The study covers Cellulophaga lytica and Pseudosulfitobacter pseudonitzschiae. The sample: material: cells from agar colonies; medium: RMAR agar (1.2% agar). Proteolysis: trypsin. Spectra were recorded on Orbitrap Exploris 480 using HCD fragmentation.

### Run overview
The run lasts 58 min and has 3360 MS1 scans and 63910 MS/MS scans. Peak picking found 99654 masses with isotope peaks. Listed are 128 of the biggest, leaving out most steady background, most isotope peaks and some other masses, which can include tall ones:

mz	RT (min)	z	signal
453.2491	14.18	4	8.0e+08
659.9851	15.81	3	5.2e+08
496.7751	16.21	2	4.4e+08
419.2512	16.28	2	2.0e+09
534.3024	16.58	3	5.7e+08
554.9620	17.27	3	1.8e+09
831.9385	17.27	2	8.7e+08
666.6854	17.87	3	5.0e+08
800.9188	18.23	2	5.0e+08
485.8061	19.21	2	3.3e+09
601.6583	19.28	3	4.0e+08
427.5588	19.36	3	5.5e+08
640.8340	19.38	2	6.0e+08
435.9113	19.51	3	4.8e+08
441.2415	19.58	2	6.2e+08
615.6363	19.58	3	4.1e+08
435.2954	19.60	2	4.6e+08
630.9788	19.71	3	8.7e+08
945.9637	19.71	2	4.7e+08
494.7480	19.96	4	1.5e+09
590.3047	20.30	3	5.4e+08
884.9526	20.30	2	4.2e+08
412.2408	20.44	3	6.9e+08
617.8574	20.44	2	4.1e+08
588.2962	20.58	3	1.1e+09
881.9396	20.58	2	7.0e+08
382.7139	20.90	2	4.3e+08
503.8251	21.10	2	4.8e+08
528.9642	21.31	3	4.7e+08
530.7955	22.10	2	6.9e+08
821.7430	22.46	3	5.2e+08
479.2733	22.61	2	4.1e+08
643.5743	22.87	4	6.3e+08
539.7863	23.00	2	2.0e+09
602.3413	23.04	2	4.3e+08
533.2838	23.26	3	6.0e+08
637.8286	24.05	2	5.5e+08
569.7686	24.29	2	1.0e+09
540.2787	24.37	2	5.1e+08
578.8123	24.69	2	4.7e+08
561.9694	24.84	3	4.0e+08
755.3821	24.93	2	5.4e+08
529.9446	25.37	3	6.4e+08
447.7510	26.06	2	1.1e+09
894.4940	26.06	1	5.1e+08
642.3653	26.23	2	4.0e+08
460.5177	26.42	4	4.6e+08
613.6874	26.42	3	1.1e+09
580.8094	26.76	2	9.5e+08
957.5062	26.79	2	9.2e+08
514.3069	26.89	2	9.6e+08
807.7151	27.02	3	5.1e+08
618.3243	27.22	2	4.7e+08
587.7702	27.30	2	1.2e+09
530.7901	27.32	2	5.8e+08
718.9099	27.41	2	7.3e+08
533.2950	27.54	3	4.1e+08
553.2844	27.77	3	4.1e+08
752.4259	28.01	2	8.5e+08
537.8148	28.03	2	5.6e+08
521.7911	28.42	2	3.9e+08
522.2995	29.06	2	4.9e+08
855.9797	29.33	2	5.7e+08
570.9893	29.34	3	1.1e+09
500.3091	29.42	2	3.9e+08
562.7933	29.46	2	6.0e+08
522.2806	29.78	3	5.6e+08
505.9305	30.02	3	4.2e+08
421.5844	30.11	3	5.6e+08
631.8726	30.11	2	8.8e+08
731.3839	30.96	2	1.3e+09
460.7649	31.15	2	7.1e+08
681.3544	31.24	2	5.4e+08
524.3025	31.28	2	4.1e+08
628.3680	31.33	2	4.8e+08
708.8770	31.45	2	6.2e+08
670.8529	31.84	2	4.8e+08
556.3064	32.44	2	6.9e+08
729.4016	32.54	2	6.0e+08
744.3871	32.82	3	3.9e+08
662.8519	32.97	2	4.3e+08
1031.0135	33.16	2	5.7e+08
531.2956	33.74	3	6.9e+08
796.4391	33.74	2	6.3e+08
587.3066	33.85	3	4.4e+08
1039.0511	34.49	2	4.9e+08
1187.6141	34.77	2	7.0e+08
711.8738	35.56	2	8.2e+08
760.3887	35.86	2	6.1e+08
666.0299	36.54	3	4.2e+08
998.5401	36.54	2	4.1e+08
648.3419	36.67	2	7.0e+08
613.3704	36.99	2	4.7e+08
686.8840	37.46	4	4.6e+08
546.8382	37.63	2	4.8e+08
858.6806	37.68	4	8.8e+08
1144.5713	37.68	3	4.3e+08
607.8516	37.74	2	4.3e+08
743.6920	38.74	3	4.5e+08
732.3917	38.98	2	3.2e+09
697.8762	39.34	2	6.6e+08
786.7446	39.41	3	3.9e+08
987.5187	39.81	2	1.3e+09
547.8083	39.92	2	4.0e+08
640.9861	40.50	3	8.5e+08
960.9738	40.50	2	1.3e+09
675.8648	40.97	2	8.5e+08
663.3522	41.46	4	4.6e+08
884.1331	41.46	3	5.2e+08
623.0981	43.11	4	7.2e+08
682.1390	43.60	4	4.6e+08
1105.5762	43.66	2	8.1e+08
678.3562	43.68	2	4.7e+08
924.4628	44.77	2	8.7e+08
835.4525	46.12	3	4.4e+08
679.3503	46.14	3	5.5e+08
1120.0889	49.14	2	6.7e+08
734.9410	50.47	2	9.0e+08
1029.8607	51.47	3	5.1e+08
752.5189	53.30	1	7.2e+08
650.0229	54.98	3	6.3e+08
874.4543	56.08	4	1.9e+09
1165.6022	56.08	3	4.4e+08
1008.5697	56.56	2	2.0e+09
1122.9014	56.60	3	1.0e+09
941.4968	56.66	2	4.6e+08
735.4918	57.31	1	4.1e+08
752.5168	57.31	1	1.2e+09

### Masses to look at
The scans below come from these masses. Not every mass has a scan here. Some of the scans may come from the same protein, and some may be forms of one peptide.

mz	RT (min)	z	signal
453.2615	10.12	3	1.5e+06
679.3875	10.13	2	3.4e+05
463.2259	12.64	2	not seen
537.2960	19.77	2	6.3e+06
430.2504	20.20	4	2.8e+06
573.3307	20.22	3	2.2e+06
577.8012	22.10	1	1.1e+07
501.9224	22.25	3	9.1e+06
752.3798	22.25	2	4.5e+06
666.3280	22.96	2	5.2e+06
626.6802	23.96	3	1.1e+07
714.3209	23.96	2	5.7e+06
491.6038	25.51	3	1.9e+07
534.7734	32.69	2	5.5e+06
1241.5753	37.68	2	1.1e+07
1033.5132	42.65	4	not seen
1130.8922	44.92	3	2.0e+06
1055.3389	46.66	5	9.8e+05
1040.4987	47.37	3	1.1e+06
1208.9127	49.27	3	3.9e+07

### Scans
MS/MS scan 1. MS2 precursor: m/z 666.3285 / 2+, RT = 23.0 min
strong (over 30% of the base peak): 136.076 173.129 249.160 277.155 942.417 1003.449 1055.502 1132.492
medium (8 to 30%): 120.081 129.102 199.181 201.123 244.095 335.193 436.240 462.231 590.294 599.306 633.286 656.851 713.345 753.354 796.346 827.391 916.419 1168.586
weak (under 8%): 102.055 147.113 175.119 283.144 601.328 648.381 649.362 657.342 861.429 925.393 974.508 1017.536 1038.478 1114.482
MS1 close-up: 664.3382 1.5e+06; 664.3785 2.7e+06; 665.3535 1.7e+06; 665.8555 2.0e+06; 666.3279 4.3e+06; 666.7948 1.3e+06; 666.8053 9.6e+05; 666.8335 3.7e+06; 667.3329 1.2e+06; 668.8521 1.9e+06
Candidate peptides:
  YLIDNNYTSTK [very high, 99%]
Source protein: Proline-specific endopeptidase (Celly_2720, F0RAH4)
Annotated peaks:
129.102,y1-H2O
136.076,immonium Y
147.113,y1
249.160,a2
277.155,b2
335.193,y3
436.240,y4
599.306,y5
713.345,y6
827.391,y7
925.393,y8-NH3
942.417,y8
1038.478,y9-NH3
1055.502,y9
1168.586,y10
Probably mixed in: SLESYYQETGR/2 at m/z 666.81, with y1 175.119, b2 201.123, y4 462.231, y5 590.294, y6 753.354, y7 916.419, y8 1003.449, y9 1132.492

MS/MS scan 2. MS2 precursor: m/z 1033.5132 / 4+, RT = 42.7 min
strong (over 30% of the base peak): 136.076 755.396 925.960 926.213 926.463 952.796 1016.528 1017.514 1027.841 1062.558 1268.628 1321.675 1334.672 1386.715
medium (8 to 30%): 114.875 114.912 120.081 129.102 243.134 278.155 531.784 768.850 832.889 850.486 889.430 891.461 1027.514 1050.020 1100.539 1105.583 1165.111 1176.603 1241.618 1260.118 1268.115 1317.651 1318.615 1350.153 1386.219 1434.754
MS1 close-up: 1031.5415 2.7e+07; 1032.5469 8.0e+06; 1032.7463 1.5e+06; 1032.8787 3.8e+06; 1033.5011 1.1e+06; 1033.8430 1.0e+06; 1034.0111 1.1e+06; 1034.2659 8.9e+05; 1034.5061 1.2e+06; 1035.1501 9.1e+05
Candidate peptides:
  IVRWDTNKGYYLPFESETYTAYVGTNPDFNTSILR [low, 60%]
  something unlisted [low, 40%]
Source protein: Proline-specific endopeptidase (Celly_2720, F0RAH4), if the peptide is right
Annotated peaks:
120.081,immonium F
136.076,immonium Y
531.784,y9^2+
755.396,b12^2+
850.486,y7
1050.020,b17^2+
1062.558,y9
1100.539,b18^2+
1176.603,y10
1268.115,b21^2+
1268.628,b21^2+ 13C
1317.651,y12-NH3
1334.672,y12

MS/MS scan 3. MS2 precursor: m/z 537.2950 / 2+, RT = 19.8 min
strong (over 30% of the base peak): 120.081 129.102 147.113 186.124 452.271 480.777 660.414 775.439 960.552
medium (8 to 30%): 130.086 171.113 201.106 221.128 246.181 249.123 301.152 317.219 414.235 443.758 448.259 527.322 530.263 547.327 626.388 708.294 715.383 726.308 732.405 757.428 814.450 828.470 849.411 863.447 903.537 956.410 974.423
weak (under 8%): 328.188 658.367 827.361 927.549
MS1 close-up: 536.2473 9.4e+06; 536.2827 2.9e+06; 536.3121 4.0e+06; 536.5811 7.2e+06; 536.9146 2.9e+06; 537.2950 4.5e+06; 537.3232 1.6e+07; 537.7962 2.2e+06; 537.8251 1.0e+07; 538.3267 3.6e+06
Candidate peptides:
  IPMSVVYHK [high, 90%]
Source protein: Proline-specific endopeptidase (Celly_2720, F0RAH4)
Annotated peaks:
129.102,y1-H2O
130.086,y1-NH3
147.113,y1
715.383,y6-NH3
732.405,y6
863.447,y7
Probably mixed in: IGKDIVMAVK/2 at m/z 537.32, with b2 171.113, y2 246.181, y3 317.219, b4 414.235, y4 448.259, b5 527.322, y5 547.327, b6 626.388, y6 660.414, b7 757.428, y7 775.439, b8 828.470, y8 903.537, y9 960.552

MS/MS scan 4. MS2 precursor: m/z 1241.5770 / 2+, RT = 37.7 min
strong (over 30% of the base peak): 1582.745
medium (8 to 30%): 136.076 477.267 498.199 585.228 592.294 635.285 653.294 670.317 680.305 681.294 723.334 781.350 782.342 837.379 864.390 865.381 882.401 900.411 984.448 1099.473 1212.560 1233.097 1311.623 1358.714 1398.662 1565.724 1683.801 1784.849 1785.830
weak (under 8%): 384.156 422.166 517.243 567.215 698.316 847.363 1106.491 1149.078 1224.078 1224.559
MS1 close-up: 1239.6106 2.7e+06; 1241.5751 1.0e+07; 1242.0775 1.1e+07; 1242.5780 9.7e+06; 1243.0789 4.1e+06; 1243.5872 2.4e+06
Candidate peptides:
  YGYNSLTTPSSVIDFNMDTQTK [very high, 99%]
Source protein: Proline-specific endopeptidase (Celly_2720, F0RAH4)
Annotated peaks:
136.076,immonium Y
384.156,b3
422.166,int GYNS
477.267,y4
498.199,b4
567.215,b5-H2O
585.228,b5
592.294,y5
670.317,a6
680.305,b6-H2O
681.294,b6-NH3
698.316,b6
723.334,y6
781.350,b7-H2O
782.342,b7-NH3
837.379,y7
882.401,b8-H2O
900.411,b8
984.448,y8
1099.473,y9
1212.560,y10
1311.623,y11
1398.662,y12
1565.724,y14-NH3
1582.745,y14
1683.801,y15
1784.849,y16

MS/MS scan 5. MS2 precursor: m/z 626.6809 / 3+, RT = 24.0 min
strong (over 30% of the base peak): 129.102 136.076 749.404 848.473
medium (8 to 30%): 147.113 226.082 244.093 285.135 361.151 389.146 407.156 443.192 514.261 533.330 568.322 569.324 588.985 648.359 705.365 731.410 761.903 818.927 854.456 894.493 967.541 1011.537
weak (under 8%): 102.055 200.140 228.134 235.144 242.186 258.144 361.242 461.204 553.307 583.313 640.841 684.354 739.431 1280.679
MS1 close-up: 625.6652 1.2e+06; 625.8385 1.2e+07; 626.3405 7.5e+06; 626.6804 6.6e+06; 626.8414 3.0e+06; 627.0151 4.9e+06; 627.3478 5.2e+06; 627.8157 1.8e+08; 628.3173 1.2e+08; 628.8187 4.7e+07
Candidate peptides:
  IKNLETGEVYKDVIEK [high, 90%]
Source protein: Proline-specific endopeptidase (Celly_2720, F0RAH4)
Annotated peaks:
102.055,immonium E
129.102,y1-H2O
136.076,immonium Y
147.113,y1
242.186,b2
258.144,y2-H2O
588.985,y15^3+
640.841,y11^2+
705.365,y12^2+
761.903,y13^2+
818.927,y14^2+
894.493,y7
1280.679,y11

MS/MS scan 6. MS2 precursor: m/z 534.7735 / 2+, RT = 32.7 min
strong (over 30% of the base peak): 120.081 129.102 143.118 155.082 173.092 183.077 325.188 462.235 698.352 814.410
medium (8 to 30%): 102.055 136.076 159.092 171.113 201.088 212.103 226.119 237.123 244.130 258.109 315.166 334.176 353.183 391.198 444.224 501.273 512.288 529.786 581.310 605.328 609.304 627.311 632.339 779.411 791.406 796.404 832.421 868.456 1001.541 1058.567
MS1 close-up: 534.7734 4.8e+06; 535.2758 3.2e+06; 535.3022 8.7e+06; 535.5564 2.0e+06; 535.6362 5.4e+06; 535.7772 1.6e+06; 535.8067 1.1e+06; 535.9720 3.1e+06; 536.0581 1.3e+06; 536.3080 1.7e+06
Candidate peptides: no reliable match
Part of the spectrum fits: IGYIVGPIWSADGKK/3 at m/z 535.30, with b2 171.113, b3 334.176, y6 605.328, y7 791.406, y9 1001.541, y10 1058.567

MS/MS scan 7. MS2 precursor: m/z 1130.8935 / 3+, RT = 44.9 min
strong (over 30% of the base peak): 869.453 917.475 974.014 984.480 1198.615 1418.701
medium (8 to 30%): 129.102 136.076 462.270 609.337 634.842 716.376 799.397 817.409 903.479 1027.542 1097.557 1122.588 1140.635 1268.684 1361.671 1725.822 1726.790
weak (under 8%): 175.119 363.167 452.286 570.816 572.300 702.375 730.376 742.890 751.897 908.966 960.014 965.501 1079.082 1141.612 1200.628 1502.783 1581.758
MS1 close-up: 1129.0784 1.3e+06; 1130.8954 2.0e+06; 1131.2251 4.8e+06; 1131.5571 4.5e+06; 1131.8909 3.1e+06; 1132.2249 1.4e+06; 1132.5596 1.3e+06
Candidate peptides:
  NTKLDGTSPLLQYAYGSYGYTIDPYFSTVR [very high, 99%]
Source protein: Proline-specific endopeptidase (Celly_2720, F0RAH4)
Annotated peaks:
136.076,immonium Y
175.119,y1
363.167,int QYA
452.286,int PLLQ
462.270,y4
570.816,b11^2+
572.300,b5
609.337,y5
634.842,b12^2+
702.375,a7
716.376,b13^2+
730.376,b7
742.890,b14-H2O^2+
751.897,b14^2+
799.397,b8-H2O
817.409,b8
869.453,y7
984.480,y8
1027.542,b10
1097.557,y9
1140.635,b11
1198.615,y10
1268.684,b12
1361.671,y11
1418.701,y12
1502.783,b14
1581.758,y13
1725.822,y15

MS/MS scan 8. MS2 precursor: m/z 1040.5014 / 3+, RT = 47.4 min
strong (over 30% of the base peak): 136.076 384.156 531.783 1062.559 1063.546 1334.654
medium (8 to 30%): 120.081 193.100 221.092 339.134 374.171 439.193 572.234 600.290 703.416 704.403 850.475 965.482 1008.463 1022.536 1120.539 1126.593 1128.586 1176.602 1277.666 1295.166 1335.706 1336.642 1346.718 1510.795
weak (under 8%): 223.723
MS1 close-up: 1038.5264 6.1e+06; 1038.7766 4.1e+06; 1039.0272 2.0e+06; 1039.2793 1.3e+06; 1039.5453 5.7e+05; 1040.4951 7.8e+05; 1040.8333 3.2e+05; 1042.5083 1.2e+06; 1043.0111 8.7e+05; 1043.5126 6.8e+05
Candidate peptides:
  GYYLPFESETYTAYVGTNPDFNTSILR via the M+1 peak [high, 90%]
Source protein: Proline-specific endopeptidase (Celly_2720, F0RAH4)
Annotated peaks:
120.081,immonium F
136.076,immonium Y
193.100,a2
221.092,b2
374.171,int PFE
384.156,b3
531.783,y9^2+
703.416,y6
850.475,y7
1062.559,y9
1176.602,y10

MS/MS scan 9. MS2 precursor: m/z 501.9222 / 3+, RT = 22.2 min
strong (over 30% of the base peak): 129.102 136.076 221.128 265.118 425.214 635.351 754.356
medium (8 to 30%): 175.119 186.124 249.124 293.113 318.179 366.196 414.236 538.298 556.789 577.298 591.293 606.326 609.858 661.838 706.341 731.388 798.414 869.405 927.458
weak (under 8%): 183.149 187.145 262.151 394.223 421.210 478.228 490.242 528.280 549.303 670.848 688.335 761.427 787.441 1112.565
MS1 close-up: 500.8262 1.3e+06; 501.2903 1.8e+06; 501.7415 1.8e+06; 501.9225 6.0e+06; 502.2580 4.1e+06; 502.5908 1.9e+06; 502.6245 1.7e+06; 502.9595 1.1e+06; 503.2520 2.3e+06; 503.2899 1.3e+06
Candidate peptides:
  YEVGKEYPIYSR [very high, 99%]
Source protein: Proline-specific endopeptidase (Celly_2720, F0RAH4)
Annotated peaks:
136.076,immonium Y
175.119,y1
186.124,int GK
262.151,y2
265.118,a2
293.113,b2
318.179,y5^2+
414.236,int EVGK
421.210,int KEY
425.214,y3
478.228,int GKEY
528.280,y8^2+
538.298,y4
549.303,a5
556.789,y9^2+
577.298,b5
606.326,y10^2+
635.351,y5
661.838,y11-H2O^2+
670.848,y11^2+
688.335,b6-H2O
706.341,b6
798.414,y6
869.405,b7
927.458,y7
1112.565,y9

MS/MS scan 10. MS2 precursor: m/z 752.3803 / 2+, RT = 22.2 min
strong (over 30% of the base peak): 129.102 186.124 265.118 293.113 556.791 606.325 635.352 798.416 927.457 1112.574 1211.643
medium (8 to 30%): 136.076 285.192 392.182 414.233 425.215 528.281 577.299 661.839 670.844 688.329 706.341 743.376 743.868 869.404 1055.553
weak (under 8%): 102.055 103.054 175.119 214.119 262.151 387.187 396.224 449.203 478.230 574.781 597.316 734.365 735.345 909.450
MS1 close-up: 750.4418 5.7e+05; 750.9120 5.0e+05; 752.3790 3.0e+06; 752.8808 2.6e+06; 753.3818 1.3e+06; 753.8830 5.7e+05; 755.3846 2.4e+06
Same neutral mass as scan 9, in a different charge state and at about the same time. Recurring here: scan 9's y5, y6, y7, y8^2+, y9, y9^2+, y10^2+ and y11^2+.
Candidate peptides:
  YEVGKEYPIYSR [very high, 99%]
Source protein: Proline-specific endopeptidase (Celly_2720, F0RAH4)
Annotated peaks:
102.055,immonium E
136.076,immonium Y
175.119,y1
186.124,int GK
262.151,y2
265.118,a2
285.192,int VGK
293.113,b2
392.182,b3
414.233,int EVGK
425.215,y3
449.203,b4
478.230,int GKEY
528.281,y8^2+
556.791,y9^2+
577.299,b5
597.316,y10-H2O^2+
606.325,y10^2+
635.352,y5
661.839,y11-H2O^2+
670.844,y11^2+
688.329,b6-H2O
706.341,b6
743.376,precursor-H2O^2+
743.868,precursor-NH3^2+
798.416,y6
869.404,b7
909.450,y7-H2O
927.457,y7
1055.553,y8
1112.574,y9
1211.643,y10

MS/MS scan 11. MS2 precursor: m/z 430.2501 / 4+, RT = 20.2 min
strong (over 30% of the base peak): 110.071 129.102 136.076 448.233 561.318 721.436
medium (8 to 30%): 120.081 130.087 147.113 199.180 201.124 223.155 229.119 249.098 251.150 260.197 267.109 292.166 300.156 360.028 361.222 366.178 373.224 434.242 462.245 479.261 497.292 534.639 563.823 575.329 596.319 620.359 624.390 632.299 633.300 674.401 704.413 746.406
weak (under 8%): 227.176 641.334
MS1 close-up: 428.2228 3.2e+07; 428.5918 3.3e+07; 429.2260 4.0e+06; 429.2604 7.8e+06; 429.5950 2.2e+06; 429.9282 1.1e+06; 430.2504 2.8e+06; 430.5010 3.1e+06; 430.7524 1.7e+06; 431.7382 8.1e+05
Candidate peptides:
  VEHLLNYKPLNHIK [very high, 99%]
Source protein: histidine kinase (Celly_1176, F0RG38)
Annotated peaks:
110.071,immonium H
129.102,y1-H2O
130.087,y1-NH3
136.076,immonium Y
147.113,y1
201.124,a2
229.119,b2
260.197,y2
361.222,y6^2+
366.178,b3
373.224,y12^4+
462.245,int PLNH
479.261,b4
497.292,y12^3+
563.823,y9^2+
575.329,int PLNHI
620.359,y10^2+
624.390,y5
704.413,y6-NH3
721.436,y6

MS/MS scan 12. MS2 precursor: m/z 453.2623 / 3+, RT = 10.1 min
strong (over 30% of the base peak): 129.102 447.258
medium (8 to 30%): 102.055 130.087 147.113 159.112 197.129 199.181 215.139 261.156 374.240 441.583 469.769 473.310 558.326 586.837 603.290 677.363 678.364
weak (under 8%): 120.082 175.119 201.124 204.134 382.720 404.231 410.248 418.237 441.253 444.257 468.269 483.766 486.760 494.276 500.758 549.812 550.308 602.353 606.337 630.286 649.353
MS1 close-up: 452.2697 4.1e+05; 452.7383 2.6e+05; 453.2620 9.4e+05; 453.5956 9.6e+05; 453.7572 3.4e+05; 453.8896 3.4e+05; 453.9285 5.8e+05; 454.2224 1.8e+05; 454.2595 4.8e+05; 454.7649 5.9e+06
Candidate peptides:
  EIKKEQEVLGGK [very high, 99%]
Source protein: Proline-specific endopeptidase (Celly_2720, F0RAH4)
Annotated peaks:
102.055,a1
129.102,y1-H2O
130.087,y1-NH3
147.113,y1
204.134,y2
215.139,a2
261.156,y3
374.240,y4
410.248,y11^3+
447.258,precursor-H2O^3+
473.310,y5
483.766,b8-H2O^2+
494.276,y9^2+
549.812,y10-NH3^2+
558.326,y10^2+
602.353,y6
606.337,b11^2+

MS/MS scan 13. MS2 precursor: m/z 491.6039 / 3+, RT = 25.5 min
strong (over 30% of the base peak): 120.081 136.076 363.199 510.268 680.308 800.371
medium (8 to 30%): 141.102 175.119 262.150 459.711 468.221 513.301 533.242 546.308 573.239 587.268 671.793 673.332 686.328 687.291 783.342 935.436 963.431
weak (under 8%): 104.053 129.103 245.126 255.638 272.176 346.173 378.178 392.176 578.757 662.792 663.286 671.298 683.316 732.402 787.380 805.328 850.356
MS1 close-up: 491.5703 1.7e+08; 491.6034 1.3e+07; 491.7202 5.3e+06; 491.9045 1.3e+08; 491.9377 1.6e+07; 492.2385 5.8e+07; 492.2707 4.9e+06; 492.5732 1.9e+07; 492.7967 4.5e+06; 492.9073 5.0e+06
Candidate peptides:
  DGVKIPMSVVYHK [low, 55%]
  something unlisted [low, 45%]
Source protein: Proline-specific endopeptidase (Celly_2720, F0RAH4), if the peptide is right
Annotated peaks:
104.053,immonium M
129.103,y1-H2O
136.076,immonium Y
513.301,b5
546.308,y4
732.402,y6
Probably mixed in: IWRDDNYFTSR/3 at m/z 491.57, with y1 175.119, y2 262.150, y3 363.199, y4 510.268, y5 673.332, b5 686.328, b6 800.371, b7 963.431

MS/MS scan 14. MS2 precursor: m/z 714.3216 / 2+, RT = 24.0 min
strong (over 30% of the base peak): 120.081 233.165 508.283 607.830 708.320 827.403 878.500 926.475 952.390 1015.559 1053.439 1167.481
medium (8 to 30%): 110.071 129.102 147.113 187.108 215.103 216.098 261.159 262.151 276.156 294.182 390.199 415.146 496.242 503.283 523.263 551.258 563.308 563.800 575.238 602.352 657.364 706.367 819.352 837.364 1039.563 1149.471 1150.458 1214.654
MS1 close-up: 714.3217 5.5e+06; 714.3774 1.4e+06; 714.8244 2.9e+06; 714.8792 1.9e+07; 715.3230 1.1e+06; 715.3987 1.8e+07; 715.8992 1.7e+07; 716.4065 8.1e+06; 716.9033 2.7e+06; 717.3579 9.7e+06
Candidate peptides:
  FINTDEPDSDFK [very high, 99%]
Source protein: Proline-specific endopeptidase (Celly_2720, F0RAH4)
Annotated peaks:
120.081,immonium F
129.102,y1-H2O
147.113,y1
216.098,int NT
233.165,a2
261.159,b2
294.182,y2
415.146,int PDSD
496.242,y4
575.238,y10-H2O^2+
708.320,y6
819.352,y7-H2O
837.364,y7
952.390,y8
1053.439,y9
1149.471,y10-H2O
1150.458,y10-NH3
1167.481,y10
Probably mixed in: DVAQHYIVLNEK/2 at m/z 714.88, with b2 215.103, y2 276.156, y3 390.199, y4 503.283, b5 551.258, y5 602.352, b7 827.403, y7 878.500, b8 926.475, y8 1015.559, b9 1039.563, y10 1214.654

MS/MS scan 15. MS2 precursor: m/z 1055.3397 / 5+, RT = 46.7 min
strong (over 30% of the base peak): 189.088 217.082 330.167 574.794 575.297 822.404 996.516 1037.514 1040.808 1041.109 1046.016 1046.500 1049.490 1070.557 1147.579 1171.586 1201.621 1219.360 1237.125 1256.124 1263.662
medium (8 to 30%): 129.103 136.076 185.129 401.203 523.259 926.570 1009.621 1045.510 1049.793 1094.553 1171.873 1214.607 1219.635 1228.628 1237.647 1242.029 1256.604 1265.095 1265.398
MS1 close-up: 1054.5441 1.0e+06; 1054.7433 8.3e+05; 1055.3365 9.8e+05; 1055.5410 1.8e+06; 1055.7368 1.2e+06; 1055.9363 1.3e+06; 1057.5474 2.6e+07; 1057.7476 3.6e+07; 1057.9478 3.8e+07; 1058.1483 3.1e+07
Candidate peptides: unassigned

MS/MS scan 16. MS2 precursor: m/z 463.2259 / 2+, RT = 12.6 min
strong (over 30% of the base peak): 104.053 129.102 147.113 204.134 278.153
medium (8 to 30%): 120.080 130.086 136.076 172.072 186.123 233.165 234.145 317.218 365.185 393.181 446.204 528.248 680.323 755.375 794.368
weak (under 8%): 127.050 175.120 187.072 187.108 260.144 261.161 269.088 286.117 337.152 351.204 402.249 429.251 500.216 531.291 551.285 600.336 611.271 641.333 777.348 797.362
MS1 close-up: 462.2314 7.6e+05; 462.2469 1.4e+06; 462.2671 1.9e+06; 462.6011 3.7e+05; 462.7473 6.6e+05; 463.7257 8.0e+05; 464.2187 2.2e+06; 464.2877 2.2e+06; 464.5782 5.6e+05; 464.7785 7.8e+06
Candidate peptides:
  KWYEDGK [moderate, 75%]
  something unlisted [very low, 25%]
Source protein: Proline-specific endopeptidase (Celly_2720, F0RAH4), if the peptide is right
Annotated peaks:
129.102,y1-H2O
130.086,y1-NH3
136.076,immonium Y
147.113,y1
186.123,y2-H2O
187.108,y2-NH3
204.134,y2
611.271,y5
797.362,y6

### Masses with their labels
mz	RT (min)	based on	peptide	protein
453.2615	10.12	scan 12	EIKKEQEVLGGK	Proline-specific endopeptidase (F0RAH4)
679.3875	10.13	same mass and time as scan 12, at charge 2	EIKKEQEVLGGK	Proline-specific endopeptidase (F0RAH4)
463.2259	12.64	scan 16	KWYEDGK (uncertain)	Proline-specific endopeptidase (F0RAH4), if the peptide is right
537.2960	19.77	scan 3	IPMSVVYHK	Proline-specific endopeptidase (F0RAH4)
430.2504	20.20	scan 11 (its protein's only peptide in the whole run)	VEHLLNYKPLNHIK	histidine kinase (F0RG38) (rests on one peptide)
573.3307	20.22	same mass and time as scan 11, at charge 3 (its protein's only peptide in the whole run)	VEHLLNYKPLNHIK	histidine kinase (F0RG38) (rests on one peptide)
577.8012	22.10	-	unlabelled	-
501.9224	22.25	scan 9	YEVGKEYPIYSR	Proline-specific endopeptidase (F0RAH4)
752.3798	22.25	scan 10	YEVGKEYPIYSR	Proline-specific endopeptidase (F0RAH4)
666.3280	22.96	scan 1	YLIDNNYTSTK	Proline-specific endopeptidase (F0RAH4)
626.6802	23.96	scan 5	IKNLETGEVYKDVIEK	Proline-specific endopeptidase (F0RAH4)
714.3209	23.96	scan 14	FINTDEPDSDFK	Proline-specific endopeptidase (F0RAH4)
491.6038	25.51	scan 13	DGVKIPMSVVYHK (uncertain)	Proline-specific endopeptidase (F0RAH4), if the peptide is right
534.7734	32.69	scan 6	unlabelled	-
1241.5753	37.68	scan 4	YGYNSLTTPSSVIDFNMDTQTK	Proline-specific endopeptidase (F0RAH4)
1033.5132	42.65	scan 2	IVRWDTNKGYYLPFESETYTAYVGTNPDFNTSILR (uncertain)	Proline-specific endopeptidase (F0RAH4), if the peptide is right
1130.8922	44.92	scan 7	NTKLDGTSPLLQYAYGSYGYTIDPYFSTVR	Proline-specific endopeptidase (F0RAH4)
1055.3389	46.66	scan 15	unlabelled	-
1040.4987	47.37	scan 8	GYYLPFESETYTAYVGTNPDFNTSILR via the M+1 peak	Proline-specific endopeptidase (F0RAH4)
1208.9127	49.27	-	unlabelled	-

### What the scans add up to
- Scans 1, 3, 4, 5, 7, 8, 9, 10, 12 and 14: 9 peptides of Proline-specific endopeptidase (Celly_2720, F0RAH4). These scans cover residues 117-128, 183-198, 277-288, 379-439, 460-498 and 545-555 of its 712 residues. Scans 2, 13 and 16 may belong here too.